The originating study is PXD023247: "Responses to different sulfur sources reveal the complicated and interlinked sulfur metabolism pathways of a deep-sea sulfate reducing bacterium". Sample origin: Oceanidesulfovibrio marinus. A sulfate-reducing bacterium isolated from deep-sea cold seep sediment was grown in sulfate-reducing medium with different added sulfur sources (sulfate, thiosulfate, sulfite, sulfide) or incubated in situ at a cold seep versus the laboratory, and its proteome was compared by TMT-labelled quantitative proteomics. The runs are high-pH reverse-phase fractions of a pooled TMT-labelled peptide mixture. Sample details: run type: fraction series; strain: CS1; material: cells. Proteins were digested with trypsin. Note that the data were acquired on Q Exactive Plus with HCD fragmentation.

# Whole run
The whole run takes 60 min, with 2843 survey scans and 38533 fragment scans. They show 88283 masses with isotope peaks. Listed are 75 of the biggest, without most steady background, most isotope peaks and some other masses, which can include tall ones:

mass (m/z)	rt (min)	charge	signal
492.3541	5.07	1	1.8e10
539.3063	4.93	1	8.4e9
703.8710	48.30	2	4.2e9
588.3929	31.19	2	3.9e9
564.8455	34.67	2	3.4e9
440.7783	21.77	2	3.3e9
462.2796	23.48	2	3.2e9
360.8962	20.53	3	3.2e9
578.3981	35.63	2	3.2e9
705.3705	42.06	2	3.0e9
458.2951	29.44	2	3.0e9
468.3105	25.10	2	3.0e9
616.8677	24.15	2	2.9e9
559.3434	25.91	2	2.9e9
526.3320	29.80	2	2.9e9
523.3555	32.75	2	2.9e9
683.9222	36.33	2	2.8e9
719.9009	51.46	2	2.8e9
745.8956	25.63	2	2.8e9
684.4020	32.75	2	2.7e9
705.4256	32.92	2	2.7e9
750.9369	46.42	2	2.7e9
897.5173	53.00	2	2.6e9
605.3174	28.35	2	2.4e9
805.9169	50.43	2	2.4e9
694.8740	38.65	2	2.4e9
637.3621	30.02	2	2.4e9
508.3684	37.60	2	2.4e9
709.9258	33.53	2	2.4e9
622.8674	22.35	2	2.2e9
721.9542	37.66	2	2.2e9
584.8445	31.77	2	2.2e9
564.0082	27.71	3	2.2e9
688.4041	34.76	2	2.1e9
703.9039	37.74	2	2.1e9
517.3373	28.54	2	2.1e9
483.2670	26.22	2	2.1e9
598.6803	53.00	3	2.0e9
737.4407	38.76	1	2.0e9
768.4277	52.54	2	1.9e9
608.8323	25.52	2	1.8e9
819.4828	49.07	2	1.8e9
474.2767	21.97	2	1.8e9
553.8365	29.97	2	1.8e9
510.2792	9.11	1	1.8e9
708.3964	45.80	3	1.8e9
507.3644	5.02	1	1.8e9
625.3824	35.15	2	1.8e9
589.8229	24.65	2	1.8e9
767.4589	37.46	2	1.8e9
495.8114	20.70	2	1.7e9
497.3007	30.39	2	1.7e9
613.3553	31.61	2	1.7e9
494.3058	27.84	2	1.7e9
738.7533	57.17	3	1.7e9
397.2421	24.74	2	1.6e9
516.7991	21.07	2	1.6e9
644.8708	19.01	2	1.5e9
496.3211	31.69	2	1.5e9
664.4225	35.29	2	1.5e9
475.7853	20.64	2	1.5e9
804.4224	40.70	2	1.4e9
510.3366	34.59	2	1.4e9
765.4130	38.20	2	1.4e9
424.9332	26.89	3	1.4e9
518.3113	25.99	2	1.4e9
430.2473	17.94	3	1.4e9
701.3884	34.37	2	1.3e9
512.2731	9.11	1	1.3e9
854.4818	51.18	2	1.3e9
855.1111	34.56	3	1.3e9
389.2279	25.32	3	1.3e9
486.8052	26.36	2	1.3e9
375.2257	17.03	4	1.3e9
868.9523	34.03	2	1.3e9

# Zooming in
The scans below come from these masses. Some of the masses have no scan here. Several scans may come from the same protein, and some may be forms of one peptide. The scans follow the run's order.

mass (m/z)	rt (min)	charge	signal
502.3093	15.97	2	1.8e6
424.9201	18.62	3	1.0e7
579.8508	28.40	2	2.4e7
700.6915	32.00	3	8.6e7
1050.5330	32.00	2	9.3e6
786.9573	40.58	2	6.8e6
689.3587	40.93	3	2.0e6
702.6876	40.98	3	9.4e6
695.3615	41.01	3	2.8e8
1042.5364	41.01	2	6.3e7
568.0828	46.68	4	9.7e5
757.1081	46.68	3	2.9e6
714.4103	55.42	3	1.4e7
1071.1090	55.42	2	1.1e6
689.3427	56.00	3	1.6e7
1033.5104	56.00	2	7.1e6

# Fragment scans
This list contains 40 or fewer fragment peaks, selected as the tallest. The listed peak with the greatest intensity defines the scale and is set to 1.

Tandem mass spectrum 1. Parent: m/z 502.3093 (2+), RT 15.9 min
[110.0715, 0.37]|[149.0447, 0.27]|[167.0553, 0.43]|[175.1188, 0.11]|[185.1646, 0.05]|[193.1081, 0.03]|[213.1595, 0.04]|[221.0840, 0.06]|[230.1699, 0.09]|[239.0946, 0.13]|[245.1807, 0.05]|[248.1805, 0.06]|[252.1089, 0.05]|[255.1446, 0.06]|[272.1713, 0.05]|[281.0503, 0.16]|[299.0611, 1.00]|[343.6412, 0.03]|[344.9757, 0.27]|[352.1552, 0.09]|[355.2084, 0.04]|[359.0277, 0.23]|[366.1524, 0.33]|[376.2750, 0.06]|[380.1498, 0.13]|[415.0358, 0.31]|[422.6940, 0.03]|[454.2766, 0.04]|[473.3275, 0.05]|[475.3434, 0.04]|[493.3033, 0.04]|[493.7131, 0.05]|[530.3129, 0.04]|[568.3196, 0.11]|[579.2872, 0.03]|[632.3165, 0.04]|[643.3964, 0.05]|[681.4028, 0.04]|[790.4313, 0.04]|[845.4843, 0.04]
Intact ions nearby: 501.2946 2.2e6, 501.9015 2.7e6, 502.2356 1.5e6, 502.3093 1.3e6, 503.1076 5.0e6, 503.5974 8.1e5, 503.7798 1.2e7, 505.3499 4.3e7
Putative peptide: [TMT6plex]-SNVIVSR - very likely
From: Small ribosomal subunit protein bS1 (DQK91_03295, A0A6P1ZKT8)
Explained peaks:
y1	175.1188
tag ion	230.1699
parent-H2O++	493.3033
b3	530.3129
b4	643.3964

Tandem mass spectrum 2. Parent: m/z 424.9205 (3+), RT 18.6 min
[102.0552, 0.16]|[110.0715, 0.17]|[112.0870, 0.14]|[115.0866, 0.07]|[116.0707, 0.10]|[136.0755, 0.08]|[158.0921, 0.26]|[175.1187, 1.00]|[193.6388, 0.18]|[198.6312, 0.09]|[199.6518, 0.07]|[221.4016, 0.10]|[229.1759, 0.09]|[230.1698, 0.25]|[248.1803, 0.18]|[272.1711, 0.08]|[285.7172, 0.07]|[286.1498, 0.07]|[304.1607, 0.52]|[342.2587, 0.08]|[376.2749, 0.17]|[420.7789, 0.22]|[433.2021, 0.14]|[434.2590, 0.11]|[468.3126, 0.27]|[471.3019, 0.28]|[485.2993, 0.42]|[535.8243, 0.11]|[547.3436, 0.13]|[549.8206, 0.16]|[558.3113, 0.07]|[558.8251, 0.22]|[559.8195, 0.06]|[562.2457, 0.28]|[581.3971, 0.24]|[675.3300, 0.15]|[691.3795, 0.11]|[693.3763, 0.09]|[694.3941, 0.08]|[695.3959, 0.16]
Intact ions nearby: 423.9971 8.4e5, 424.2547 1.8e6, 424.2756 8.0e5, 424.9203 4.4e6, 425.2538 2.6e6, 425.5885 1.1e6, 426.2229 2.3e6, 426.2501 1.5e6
Putative peptide: [TMT6plex]-RVLLEEER - near certain
From: Small ribosomal subunit protein bS1 (DQK91_03295, A0A6P1ZKT8)
Explained peaks:
E immonium	102.0552
R-NH3 immonium	112.0870
y1-NH3	158.0921
y1	175.1187
b1++	193.6388
tag ion	230.1698
y2-H2O	286.1498
y2	304.1607
b5++	420.7789
y3	433.2021
b2-NH3	468.3126
b6++	485.2993
b7++	549.8206
y4	562.2457
b3-NH3	581.3971
y5	675.3300

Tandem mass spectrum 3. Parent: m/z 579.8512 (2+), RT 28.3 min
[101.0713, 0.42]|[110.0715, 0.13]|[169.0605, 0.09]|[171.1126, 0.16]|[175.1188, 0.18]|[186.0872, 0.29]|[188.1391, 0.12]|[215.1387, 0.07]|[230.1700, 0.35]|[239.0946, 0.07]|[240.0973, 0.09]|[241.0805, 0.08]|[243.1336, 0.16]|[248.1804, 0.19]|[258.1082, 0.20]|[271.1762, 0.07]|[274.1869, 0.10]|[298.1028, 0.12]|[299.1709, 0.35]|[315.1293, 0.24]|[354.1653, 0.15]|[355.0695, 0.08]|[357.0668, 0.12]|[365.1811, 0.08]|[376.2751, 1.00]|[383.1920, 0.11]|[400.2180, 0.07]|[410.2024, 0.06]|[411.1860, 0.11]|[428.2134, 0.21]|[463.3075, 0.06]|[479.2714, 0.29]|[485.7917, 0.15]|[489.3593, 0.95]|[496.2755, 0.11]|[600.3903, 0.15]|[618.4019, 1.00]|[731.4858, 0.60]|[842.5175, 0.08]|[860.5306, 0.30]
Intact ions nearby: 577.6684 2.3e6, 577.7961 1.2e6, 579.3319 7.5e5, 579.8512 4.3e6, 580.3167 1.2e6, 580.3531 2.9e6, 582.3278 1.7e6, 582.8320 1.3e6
Putative peptide: LGQELELK[TMT6plex] - near certain
From: Small ribosomal subunit protein bS1 (DQK91_03295, A0A6P1ZKT8)
Explained peaks:
Q immonium	101.0713
b2	171.1126
GQ internal	186.0872
EL-CO internal	215.1387
tag ion	230.1700
QE-H2O internal	240.0973
EL internal	243.1336
QE internal	258.1082
a3	271.1762
b3	299.1709
GQE internal	315.1293
y1	376.2751
a4	400.2180
b4-H2O	410.2024
b4-NH3	411.1860
b4	428.2134
y6-H2O++	485.7917
y2	489.3593
y3-H2O	600.3903
y3	618.4019
y4	731.4858
y5-H2O	842.5175
y5	860.5306

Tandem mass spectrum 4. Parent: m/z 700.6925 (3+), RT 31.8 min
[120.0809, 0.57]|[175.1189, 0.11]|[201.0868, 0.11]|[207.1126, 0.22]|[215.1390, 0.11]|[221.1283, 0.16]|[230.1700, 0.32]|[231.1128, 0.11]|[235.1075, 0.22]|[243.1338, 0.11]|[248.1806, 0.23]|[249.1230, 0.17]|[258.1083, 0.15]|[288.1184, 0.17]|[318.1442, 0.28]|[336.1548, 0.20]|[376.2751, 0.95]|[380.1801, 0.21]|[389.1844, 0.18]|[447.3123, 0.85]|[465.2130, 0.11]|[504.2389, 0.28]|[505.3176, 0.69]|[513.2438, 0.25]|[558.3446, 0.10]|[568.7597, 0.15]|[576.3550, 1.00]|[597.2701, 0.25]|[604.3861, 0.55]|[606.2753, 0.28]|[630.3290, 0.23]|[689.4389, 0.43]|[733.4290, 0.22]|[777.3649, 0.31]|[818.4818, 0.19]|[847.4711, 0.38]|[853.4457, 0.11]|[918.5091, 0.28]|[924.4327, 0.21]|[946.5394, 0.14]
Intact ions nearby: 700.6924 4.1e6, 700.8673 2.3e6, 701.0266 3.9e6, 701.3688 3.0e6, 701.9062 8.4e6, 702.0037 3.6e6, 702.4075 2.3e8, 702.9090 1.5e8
Putative peptide: [TMT6plex]-SPSEM[Oxidation]FTEGAEIEAK[TMT6plex] - near certain
From: Small ribosomal subunit protein bS1 (DQK91_03295, A0A6P1ZKT8)
Explained peaks:
F immonium	120.0809
AE internal	201.0868
EI-CO internal	215.1390
FT-CO internal	221.1283
tag ion	230.1700
FT-H2O internal	231.1128
EI internal	243.1338
FT internal	249.1230
EGA internal	258.1083
TEG internal	288.1184
y1	376.2751
y2	447.3123
y3-H2O	558.3446
y3	576.3550
b4	630.3290
y4	689.4389
b5	777.3649
y5	818.4818
b6	924.4327
y7	946.5394

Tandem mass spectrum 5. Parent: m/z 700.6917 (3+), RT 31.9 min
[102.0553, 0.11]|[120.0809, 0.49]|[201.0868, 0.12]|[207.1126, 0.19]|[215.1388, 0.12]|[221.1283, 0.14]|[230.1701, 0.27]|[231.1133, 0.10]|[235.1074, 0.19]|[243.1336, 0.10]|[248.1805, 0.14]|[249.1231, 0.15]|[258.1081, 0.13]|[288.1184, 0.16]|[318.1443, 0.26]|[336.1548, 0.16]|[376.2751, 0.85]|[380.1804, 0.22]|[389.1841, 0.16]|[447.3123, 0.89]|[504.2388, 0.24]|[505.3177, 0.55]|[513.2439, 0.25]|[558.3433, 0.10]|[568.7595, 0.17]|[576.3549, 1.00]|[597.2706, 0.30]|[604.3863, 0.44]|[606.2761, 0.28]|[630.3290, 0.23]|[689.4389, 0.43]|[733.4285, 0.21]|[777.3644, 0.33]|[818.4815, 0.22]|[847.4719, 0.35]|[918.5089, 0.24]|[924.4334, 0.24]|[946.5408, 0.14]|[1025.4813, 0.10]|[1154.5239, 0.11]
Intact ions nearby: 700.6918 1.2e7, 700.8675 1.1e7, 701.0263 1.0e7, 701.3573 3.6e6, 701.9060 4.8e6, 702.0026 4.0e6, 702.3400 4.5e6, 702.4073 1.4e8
The same precursor as scan 4 and at about the same time. The peaks in common include scan 4's b5, b6, y1, y2, y3, y4, y5 and y7.
Putative peptide: [TMT6plex]-SPSEM[Oxidation]FTEGAEIEAK[TMT6plex] - near certain
From: Small ribosomal subunit protein bS1 (DQK91_03295, A0A6P1ZKT8)
Explained peaks:
E immonium	102.0553
F immonium	120.0809
AE internal	201.0868
EI-CO internal	215.1388
FT-CO internal	221.1283
tag ion	230.1701
FT-H2O internal	231.1133
EI internal	243.1336
FT internal	249.1231
EGA internal	258.1081
TEG internal	288.1184
y1	376.2751
y2	447.3123
y3-H2O	558.3433
y3	576.3549
b4	630.3290
y4	689.4389
b5	777.3644
y5	818.4815
b6	924.4334
y7	946.5408
b7	1025.4813
b8	1154.5239

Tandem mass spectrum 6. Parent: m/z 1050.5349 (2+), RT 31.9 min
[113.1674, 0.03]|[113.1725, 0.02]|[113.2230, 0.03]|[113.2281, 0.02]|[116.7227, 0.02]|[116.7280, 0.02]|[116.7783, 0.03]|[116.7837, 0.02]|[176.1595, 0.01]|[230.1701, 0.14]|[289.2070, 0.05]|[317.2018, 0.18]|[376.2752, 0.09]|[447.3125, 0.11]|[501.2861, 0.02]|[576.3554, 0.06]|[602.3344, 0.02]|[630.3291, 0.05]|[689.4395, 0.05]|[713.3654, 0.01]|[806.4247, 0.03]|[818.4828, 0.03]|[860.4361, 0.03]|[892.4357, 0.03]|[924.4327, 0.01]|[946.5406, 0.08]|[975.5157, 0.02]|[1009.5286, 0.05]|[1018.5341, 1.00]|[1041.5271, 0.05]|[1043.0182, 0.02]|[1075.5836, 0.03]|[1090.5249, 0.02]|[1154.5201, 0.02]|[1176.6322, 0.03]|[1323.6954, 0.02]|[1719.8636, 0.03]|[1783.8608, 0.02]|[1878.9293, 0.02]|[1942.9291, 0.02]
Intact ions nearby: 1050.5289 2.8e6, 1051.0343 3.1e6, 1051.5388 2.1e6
Same neutral mass as scan 4, at another charge and at about the same time. The peaks in common include scan 4's b4, b6, y1, y2, y3, y4, y5 and y7.
Putative peptide: [TMT6plex]-SPSEM[Oxidation]FTEGAEIEAK[TMT6plex] - near certain
From: Small ribosomal subunit protein bS1 (DQK91_03295, A0A6P1ZKT8)
Explained peaks:
tag ion	230.1701
a1	289.2070
b1	317.2018
y1	376.2752
y2	447.3125
b3	501.2861
y3	576.3554
a4	602.3344
b4	630.3291
y4	689.4395
b5-CH4SO	713.3654
y5	818.4828
y14-CH4SO++	860.4361
y14++	892.4357
b6	924.4327
y7	946.5406
parent-CH4SO++	1018.5341
parent-H2O++	1041.5271
y8	1075.5836
b8-CH4SO	1090.5249
b8	1154.5201
y9	1176.6322
y10	1323.6954
y14-CH4SO	1719.8636
y14	1783.8608

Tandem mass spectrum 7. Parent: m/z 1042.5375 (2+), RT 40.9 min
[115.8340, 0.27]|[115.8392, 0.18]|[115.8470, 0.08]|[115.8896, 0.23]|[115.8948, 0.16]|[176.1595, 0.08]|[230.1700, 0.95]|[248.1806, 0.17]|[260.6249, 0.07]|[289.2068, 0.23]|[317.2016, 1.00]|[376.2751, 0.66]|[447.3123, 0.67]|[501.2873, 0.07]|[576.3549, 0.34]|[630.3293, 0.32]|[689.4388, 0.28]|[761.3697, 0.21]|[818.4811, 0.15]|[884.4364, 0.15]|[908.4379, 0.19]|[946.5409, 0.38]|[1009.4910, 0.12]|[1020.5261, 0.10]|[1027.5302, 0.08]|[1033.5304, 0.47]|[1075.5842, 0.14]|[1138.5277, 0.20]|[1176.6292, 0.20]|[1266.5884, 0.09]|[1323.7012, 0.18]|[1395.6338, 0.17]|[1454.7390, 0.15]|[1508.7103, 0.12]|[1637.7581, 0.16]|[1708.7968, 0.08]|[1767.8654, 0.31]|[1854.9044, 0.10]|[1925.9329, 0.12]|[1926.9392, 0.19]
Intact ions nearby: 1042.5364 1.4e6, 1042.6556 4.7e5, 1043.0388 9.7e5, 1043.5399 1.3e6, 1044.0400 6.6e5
Relative to scan 5, this peptide measures about 15.99 Da lighter. Recurring here: that scan's b4, y1, y2, y3, y4, y5 and y7. Moved by the same mass: scan 5's b5 to 761.3697, b6 to 908.4379, b7 to 1009.4910, b8 to 1138.5277.
Putative peptide: [TMT6plex]-SPSEMFTEGAEIEAK[TMT6plex] - near certain
From: Small ribosomal subunit protein bS1 (DQK91_03295, A0A6P1ZKT8)
Explained peaks:
tag ion	230.1700
a1	289.2068
b1	317.2016
y1	376.2751
y2	447.3123
b3	501.2873
y3	576.3549
b4	630.3293
y4	689.4388
b5	761.3697
y5	818.4811
y14++	884.4364
b6	908.4379
y7	946.5409
b7	1009.4910
parent-H2O++	1033.5304
y8	1075.5842
b8	1138.5277
y9	1176.6292
b10	1266.5884
y10	1323.7012
b11	1395.6338
y11	1454.7390
b12	1508.7103
b13	1637.7581
b14	1708.7968
y14	1767.8654

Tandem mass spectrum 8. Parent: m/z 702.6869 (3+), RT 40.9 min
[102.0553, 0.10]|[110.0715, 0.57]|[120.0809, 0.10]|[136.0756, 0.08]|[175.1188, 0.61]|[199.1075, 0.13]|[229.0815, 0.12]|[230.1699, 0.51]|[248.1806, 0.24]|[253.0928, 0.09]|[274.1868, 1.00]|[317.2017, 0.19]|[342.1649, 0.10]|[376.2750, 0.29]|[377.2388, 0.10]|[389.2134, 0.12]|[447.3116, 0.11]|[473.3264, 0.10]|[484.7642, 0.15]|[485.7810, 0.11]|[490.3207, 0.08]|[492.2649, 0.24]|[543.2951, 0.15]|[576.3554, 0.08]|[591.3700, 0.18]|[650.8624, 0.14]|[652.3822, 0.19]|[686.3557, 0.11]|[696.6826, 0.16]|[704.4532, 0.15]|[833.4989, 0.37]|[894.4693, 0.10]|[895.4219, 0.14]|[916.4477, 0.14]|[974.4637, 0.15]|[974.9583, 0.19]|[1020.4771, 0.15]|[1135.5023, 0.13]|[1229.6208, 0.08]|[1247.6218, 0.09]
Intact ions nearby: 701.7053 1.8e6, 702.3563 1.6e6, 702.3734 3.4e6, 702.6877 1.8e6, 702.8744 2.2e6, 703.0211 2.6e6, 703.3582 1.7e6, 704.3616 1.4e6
Putative peptide: [TMT6plex]-SPSEMFTEGAEIEAK[TMT6plex] with a sodium ion in place of a proton (+21.982 Da) (unlocalised) - toss-up
From: Small ribosomal subunit protein bS1 (DQK91_03295, A0A6P1ZKT8), if the peptide is right
Explained peaks:
E immonium	102.0553
F immonium	120.0809
tag ion	230.1699
b1	317.2017
y1	376.2750
y2	447.3116
y7++	484.7642
y3	576.3554
parent-H2O+++	696.6826
y6-NH3	894.4693
y14++	895.4219

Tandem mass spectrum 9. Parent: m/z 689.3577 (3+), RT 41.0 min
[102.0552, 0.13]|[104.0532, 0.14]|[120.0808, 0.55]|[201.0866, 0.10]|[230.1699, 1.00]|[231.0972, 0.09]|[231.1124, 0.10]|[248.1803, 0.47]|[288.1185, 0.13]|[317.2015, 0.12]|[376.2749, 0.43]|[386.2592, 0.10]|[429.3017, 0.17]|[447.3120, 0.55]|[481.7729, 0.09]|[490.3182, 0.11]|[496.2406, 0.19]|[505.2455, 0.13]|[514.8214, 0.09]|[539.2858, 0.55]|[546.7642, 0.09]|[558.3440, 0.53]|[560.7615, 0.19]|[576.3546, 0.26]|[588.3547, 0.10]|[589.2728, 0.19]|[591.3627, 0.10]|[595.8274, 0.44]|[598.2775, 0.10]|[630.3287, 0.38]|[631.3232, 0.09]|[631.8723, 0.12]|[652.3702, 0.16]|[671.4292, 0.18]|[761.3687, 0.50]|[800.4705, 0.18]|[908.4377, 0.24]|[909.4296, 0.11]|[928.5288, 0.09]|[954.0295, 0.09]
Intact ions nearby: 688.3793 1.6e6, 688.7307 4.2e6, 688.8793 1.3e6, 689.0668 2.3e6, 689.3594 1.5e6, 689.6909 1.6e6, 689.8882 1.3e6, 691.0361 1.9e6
Relative to scan 7, this peptide measures about 18.01 Da lighter. The peaks in common include that scan's b1, b4, b5, b6, y1 and y2. Shifted by that mass: scan 7's y3 to 558.3440, y4 to 671.4292, y5 to 800.4705, y7 to 928.5288.
Putative peptide: [TMT6plex]-SPSEMFTEGAEIE[Dehydrated]AK[TMT6plex] - likely / [TMT6plex]-SPSEMFT[Dehydrated]EGAEIEAK[TMT6plex] - long shot
The site of the modification is ambiguous.
From: Small ribosomal subunit protein bS1 (DQK91_03295, A0A6P1ZKT8), if the peptide is right
Explained peaks under the best match:
E immonium	102.0552
M immonium	104.0532
F immonium	120.0808
AE internal	201.0866
tag ion	230.1699
TE internal	231.0972
TEG internal	288.1185
b1	317.2015
y1	376.2749
a2	386.2592
y2-H2O	429.3017
y2	447.3120
y3	558.3440
b4	630.3287
y4	671.4292
b5	761.3687
y5	800.4705
b6	908.4377
y7	928.5288

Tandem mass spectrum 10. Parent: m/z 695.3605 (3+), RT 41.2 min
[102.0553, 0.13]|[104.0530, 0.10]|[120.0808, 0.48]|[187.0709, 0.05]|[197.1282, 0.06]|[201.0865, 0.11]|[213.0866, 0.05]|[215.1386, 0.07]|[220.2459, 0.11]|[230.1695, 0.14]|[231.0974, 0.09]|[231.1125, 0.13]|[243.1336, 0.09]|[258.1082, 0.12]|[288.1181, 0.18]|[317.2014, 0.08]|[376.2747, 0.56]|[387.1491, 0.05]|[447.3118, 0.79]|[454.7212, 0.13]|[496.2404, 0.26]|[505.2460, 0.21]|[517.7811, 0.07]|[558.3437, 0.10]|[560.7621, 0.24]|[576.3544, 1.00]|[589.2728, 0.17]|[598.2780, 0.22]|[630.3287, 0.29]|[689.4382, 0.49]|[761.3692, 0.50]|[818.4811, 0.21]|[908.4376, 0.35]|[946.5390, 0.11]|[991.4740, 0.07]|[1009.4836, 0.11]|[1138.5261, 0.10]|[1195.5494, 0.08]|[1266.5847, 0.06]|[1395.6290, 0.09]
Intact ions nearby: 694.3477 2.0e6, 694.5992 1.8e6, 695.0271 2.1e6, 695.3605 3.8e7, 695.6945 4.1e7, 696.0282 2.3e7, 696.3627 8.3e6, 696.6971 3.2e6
The same neutral mass as scan 7, in a different charge state and at about the same time. The peaks in common include that scan's b10, b11, y1, y2, y3, y4, y5 and y7.
Putative peptide: [TMT6plex]-SPSEMFTEGAEIEAK[TMT6plex] - near certain
From: Small ribosomal subunit protein bS1 (DQK91_03295, A0A6P1ZKT8)
Explained peaks:
E immonium	102.0553
M immonium	104.0530
F immonium	120.0808
EG internal	187.0709
AE internal	201.0865
TE-H2O internal	213.0866
EI-CO internal	215.1386
tag ion	230.1695
TE internal	231.0974
EI internal	243.1336
EGA internal	258.1082
TEG internal	288.1181
b1	317.2014
y1	376.2747
EGAE internal	387.1491
y2	447.3118
y3-H2O	558.3437
y3	576.3544
b4	630.3287
y4	689.4382
b5	761.3692
y5	818.4811
b6	908.4376
y7	946.5390
b7-H2O	991.4740
b7	1009.4836
b8	1138.5261
b9	1195.5494
b10	1266.5847
b11	1395.6290

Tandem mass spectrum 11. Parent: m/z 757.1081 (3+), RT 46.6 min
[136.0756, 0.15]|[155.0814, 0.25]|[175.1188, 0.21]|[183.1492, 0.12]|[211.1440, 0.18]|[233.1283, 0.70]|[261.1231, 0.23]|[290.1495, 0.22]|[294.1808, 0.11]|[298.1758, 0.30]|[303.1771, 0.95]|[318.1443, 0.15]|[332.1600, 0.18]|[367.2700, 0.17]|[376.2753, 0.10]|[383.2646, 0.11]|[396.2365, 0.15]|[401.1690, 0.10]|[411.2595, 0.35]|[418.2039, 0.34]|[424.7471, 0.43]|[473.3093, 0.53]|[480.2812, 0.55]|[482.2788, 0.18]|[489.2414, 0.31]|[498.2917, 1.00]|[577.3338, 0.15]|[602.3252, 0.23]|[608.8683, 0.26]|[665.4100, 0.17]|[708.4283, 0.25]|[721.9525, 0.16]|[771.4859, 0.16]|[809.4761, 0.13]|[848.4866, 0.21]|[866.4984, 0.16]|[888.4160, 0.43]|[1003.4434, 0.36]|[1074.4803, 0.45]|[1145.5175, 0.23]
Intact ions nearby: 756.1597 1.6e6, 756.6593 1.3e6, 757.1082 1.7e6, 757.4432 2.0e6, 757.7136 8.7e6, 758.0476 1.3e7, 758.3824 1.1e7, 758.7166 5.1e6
Putative peptide: VGDEVEVVILGVDPDK[TMT6plex]K[TMT6plex] - very likely
From: Small ribosomal subunit protein bS1 (DQK91_03295, A0A6P1ZKT8)
Explained peaks:
y2++	367.2700
y1	376.2753
b4	401.1690
y4++	473.3093
y7++	608.8683
y8++	665.4100
y9++	721.9525
y10++	771.4859

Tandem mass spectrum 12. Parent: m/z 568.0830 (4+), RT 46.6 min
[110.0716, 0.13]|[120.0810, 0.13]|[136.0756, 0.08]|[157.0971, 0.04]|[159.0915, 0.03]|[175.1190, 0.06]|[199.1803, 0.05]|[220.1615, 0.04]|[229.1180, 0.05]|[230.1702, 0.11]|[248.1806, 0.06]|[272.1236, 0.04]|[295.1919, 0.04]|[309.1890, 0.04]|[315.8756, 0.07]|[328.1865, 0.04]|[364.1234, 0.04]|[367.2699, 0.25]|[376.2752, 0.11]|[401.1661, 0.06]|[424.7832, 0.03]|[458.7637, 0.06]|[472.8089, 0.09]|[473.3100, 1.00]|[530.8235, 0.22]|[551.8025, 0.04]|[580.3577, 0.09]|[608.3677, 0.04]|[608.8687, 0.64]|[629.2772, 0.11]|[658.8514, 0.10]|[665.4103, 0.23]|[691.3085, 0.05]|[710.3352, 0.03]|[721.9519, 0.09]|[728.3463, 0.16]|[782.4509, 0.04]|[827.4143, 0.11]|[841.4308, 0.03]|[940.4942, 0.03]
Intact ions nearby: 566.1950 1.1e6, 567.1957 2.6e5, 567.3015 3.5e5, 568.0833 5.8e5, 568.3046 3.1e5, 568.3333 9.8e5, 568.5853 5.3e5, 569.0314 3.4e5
The same neutral mass as scan 11, in a different charge state and at about the same time. Recurring here: scan 11's b4, y1, y2++, y4++, y7++, y8++ and y9++.
Putative peptide: VGDEVEVVILGVDPDK[TMT6plex]K[TMT6plex] - near certain
From: Small ribosomal subunit protein bS1 (DQK91_03295, A0A6P1ZKT8)
Explained peaks:
b2	157.0971
EV internal	229.1180
tag ion	230.1702
b3	272.1236
y4+++	315.8756
VEV internal	328.1865
y2++	367.2699
y1	376.2752
b4	401.1661
y3++	424.7832
y4++	473.3100
y5++	530.8235
y6++	580.3577
y7++	608.8687
b6	629.2772
y8++	665.4103
b7-H2O	710.3352
y9++	721.9519
b7	728.3463
b8	827.4143
b9	940.4942

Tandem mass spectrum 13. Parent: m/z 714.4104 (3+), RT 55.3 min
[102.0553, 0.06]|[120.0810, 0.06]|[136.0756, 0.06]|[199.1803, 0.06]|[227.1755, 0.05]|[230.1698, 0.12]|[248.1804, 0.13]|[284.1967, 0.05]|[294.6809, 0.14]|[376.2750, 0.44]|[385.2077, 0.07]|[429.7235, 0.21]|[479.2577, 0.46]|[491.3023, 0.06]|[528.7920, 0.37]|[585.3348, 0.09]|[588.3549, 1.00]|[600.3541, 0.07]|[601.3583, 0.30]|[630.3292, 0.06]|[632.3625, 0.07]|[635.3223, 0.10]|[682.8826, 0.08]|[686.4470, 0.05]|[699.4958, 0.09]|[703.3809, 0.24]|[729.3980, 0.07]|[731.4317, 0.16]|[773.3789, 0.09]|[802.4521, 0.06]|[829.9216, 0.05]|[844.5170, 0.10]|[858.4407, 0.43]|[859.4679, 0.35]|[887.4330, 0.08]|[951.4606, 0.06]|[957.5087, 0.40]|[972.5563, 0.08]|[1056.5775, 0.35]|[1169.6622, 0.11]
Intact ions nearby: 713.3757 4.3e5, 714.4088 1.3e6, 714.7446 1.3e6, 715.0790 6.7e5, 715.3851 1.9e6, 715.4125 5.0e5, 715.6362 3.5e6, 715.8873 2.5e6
Putative peptide: [TMT6plex]-VGDEVEVVILGVDPDK[TMT6plex] - near certain
From: Small ribosomal subunit protein bS1 (DQK91_03295, A0A6P1ZKT8)
Explained peaks:
E immonium	102.0553
IL-CO internal	199.1803
IL internal	227.1755
tag ion	230.1698
ILG internal	284.1967
y3++	294.6809
y1	376.2750
LGVD internal	385.2077
y2	491.3023
y3	588.3549
b4	630.3292
y4	703.3809
b5	729.3980
y5	802.4521
b6	858.4407
y6	859.4679
b7	957.5087
y7	972.5563
b8	1056.5775
b9	1169.6622

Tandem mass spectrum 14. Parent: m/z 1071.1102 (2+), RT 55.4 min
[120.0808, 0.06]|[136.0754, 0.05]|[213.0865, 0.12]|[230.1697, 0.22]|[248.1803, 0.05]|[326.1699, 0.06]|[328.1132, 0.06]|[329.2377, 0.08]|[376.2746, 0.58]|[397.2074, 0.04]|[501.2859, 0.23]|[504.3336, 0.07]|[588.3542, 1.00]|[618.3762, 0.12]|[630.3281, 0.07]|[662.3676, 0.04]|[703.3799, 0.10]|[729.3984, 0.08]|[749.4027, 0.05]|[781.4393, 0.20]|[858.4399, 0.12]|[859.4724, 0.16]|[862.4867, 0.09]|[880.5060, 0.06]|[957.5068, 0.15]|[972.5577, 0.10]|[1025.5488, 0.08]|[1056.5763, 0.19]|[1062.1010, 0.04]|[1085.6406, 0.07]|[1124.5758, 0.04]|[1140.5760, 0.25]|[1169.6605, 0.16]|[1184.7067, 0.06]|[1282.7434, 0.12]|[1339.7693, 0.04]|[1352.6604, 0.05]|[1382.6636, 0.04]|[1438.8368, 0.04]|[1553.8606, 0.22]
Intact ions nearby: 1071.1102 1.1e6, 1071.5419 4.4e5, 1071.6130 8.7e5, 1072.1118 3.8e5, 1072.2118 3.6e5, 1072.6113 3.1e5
The same neutral mass as scan 13, at another charge and at about the same time. Shared peaks include that scan's b7, b8, b9, y1, y3, y4, y6 and y7.
Putative peptide: [TMT6plex]-VGDEVEVVILGVDPDK[TMT6plex] - near certain
From: Small ribosomal subunit protein bS1 (DQK91_03295, A0A6P1ZKT8)
Explained peaks:
DP internal	213.0865
tag ion	230.1697
DPD internal	328.1132
b1	329.2377
y1	376.2746
b3	501.2859
y3	588.3542
b4	630.3281
y4	703.3799
b5	729.3984
b6	858.4399
y6	859.4724
b7	957.5068
y7	972.5577
b8	1056.5763
parent-H2O++	1062.1010
y8	1085.6406
b9	1169.6605
y9	1184.7067
b10	1282.7434
b11	1339.7693
b12	1438.8368
b13	1553.8606

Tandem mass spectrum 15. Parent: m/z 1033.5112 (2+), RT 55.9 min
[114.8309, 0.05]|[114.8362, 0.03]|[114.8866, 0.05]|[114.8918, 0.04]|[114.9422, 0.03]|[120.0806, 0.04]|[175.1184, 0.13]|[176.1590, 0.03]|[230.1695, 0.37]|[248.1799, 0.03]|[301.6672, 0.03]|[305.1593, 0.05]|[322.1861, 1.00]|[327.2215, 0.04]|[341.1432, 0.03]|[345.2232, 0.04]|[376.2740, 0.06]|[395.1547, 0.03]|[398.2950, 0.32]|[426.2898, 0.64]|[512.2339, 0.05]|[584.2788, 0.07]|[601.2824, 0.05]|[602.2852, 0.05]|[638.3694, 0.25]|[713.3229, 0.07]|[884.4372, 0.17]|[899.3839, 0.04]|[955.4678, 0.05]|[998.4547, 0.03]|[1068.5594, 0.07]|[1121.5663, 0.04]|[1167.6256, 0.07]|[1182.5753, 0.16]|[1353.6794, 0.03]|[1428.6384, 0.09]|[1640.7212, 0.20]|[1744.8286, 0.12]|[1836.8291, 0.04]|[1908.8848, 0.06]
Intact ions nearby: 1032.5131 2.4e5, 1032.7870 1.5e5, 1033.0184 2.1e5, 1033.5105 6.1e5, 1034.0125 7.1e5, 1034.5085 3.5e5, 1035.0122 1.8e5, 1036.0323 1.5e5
Putative peptide: [TMT6plex]-PVPDMDALVGEEFDFR - near certain
From: Small ribosomal subunit protein bS1 (DQK91_03295, A0A6P1ZKT8)
Explained peaks:
F immonium	120.0806
y1	175.1184
tag ion	230.1695
y2-NH3	305.1593
y2	322.1861
b1	327.2215
a2	398.2950
b2	426.2898
y4	584.2788
b4	638.3694
y5	713.3229
b6	884.4372
y7	899.3839
b7	955.4678
y8	998.4547
b8	1068.5594
b9	1167.6256
y10	1182.5753
b11	1353.6794
y12	1428.6384
y14	1640.7212
b14	1744.8286

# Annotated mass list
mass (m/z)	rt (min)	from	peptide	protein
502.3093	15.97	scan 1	[TMT6plex]-SNVIVSR	Small ribosomal subunit protein bS1 (A0A6P1ZKT8)
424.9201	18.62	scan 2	[TMT6plex]-RVLLEEER	Small ribosomal subunit protein bS1 (A0A6P1ZKT8)
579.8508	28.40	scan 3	LGQELELK[TMT6plex]	Small ribosomal subunit protein bS1 (A0A6P1ZKT8)
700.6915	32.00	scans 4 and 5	[TMT6plex]-SPSEM[Oxidation]FTEGAEIEAK[TMT6plex]	Small ribosomal subunit protein bS1 (A0A6P1ZKT8)
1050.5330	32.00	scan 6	[TMT6plex]-SPSEM[Oxidation]FTEGAEIEAK[TMT6plex]	Small ribosomal subunit protein bS1 (A0A6P1ZKT8)
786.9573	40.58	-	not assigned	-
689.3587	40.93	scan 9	[TMT6plex]-SPSEMFTEGAEIE[Dehydrated]AK[TMT6plex] (uncertain)	Small ribosomal subunit protein bS1 (A0A6P1ZKT8), if the peptide is right
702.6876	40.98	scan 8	[TMT6plex]-SPSEMFTEGAEIEAK[TMT6plex] with a sodium ion in place of a proton (+21.982 Da); the site is not settled (only a guess)	Small ribosomal subunit protein bS1 (A0A6P1ZKT8), if the peptide is right
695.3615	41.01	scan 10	[TMT6plex]-SPSEMFTEGAEIEAK[TMT6plex]	Small ribosomal subunit protein bS1 (A0A6P1ZKT8)
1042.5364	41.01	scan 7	[TMT6plex]-SPSEMFTEGAEIEAK[TMT6plex]	Small ribosomal subunit protein bS1 (A0A6P1ZKT8)
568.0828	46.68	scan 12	VGDEVEVVILGVDPDK[TMT6plex]K[TMT6plex]	Small ribosomal subunit protein bS1 (A0A6P1ZKT8)
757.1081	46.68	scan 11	VGDEVEVVILGVDPDK[TMT6plex]K[TMT6plex]	Small ribosomal subunit protein bS1 (A0A6P1ZKT8)
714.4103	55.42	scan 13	[TMT6plex]-VGDEVEVVILGVDPDK[TMT6plex]	Small ribosomal subunit protein bS1 (A0A6P1ZKT8)
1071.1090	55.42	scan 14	[TMT6plex]-VGDEVEVVILGVDPDK[TMT6plex]	Small ribosomal subunit protein bS1 (A0A6P1ZKT8)
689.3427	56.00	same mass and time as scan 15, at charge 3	[TMT6plex]-PVPDMDALVGEEFDFR	Small ribosomal subunit protein bS1 (A0A6P1ZKT8)
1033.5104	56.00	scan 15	[TMT6plex]-PVPDMDALVGEEFDFR	Small ribosomal subunit protein bS1 (A0A6P1ZKT8)

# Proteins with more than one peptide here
- Scans 1, 2, 3, 4, 5, 6, 7, 10, 11, 12, 13, 14 and 15: 7 peptides of Small ribosomal subunit protein bS1 (DQK91_03295, A0A6P1ZKT8). These scans cover residues 156-171, 180-194, 253-260, 340-356 and 506-520 of its 575 residues. Scans 8 and 9 may belong here too.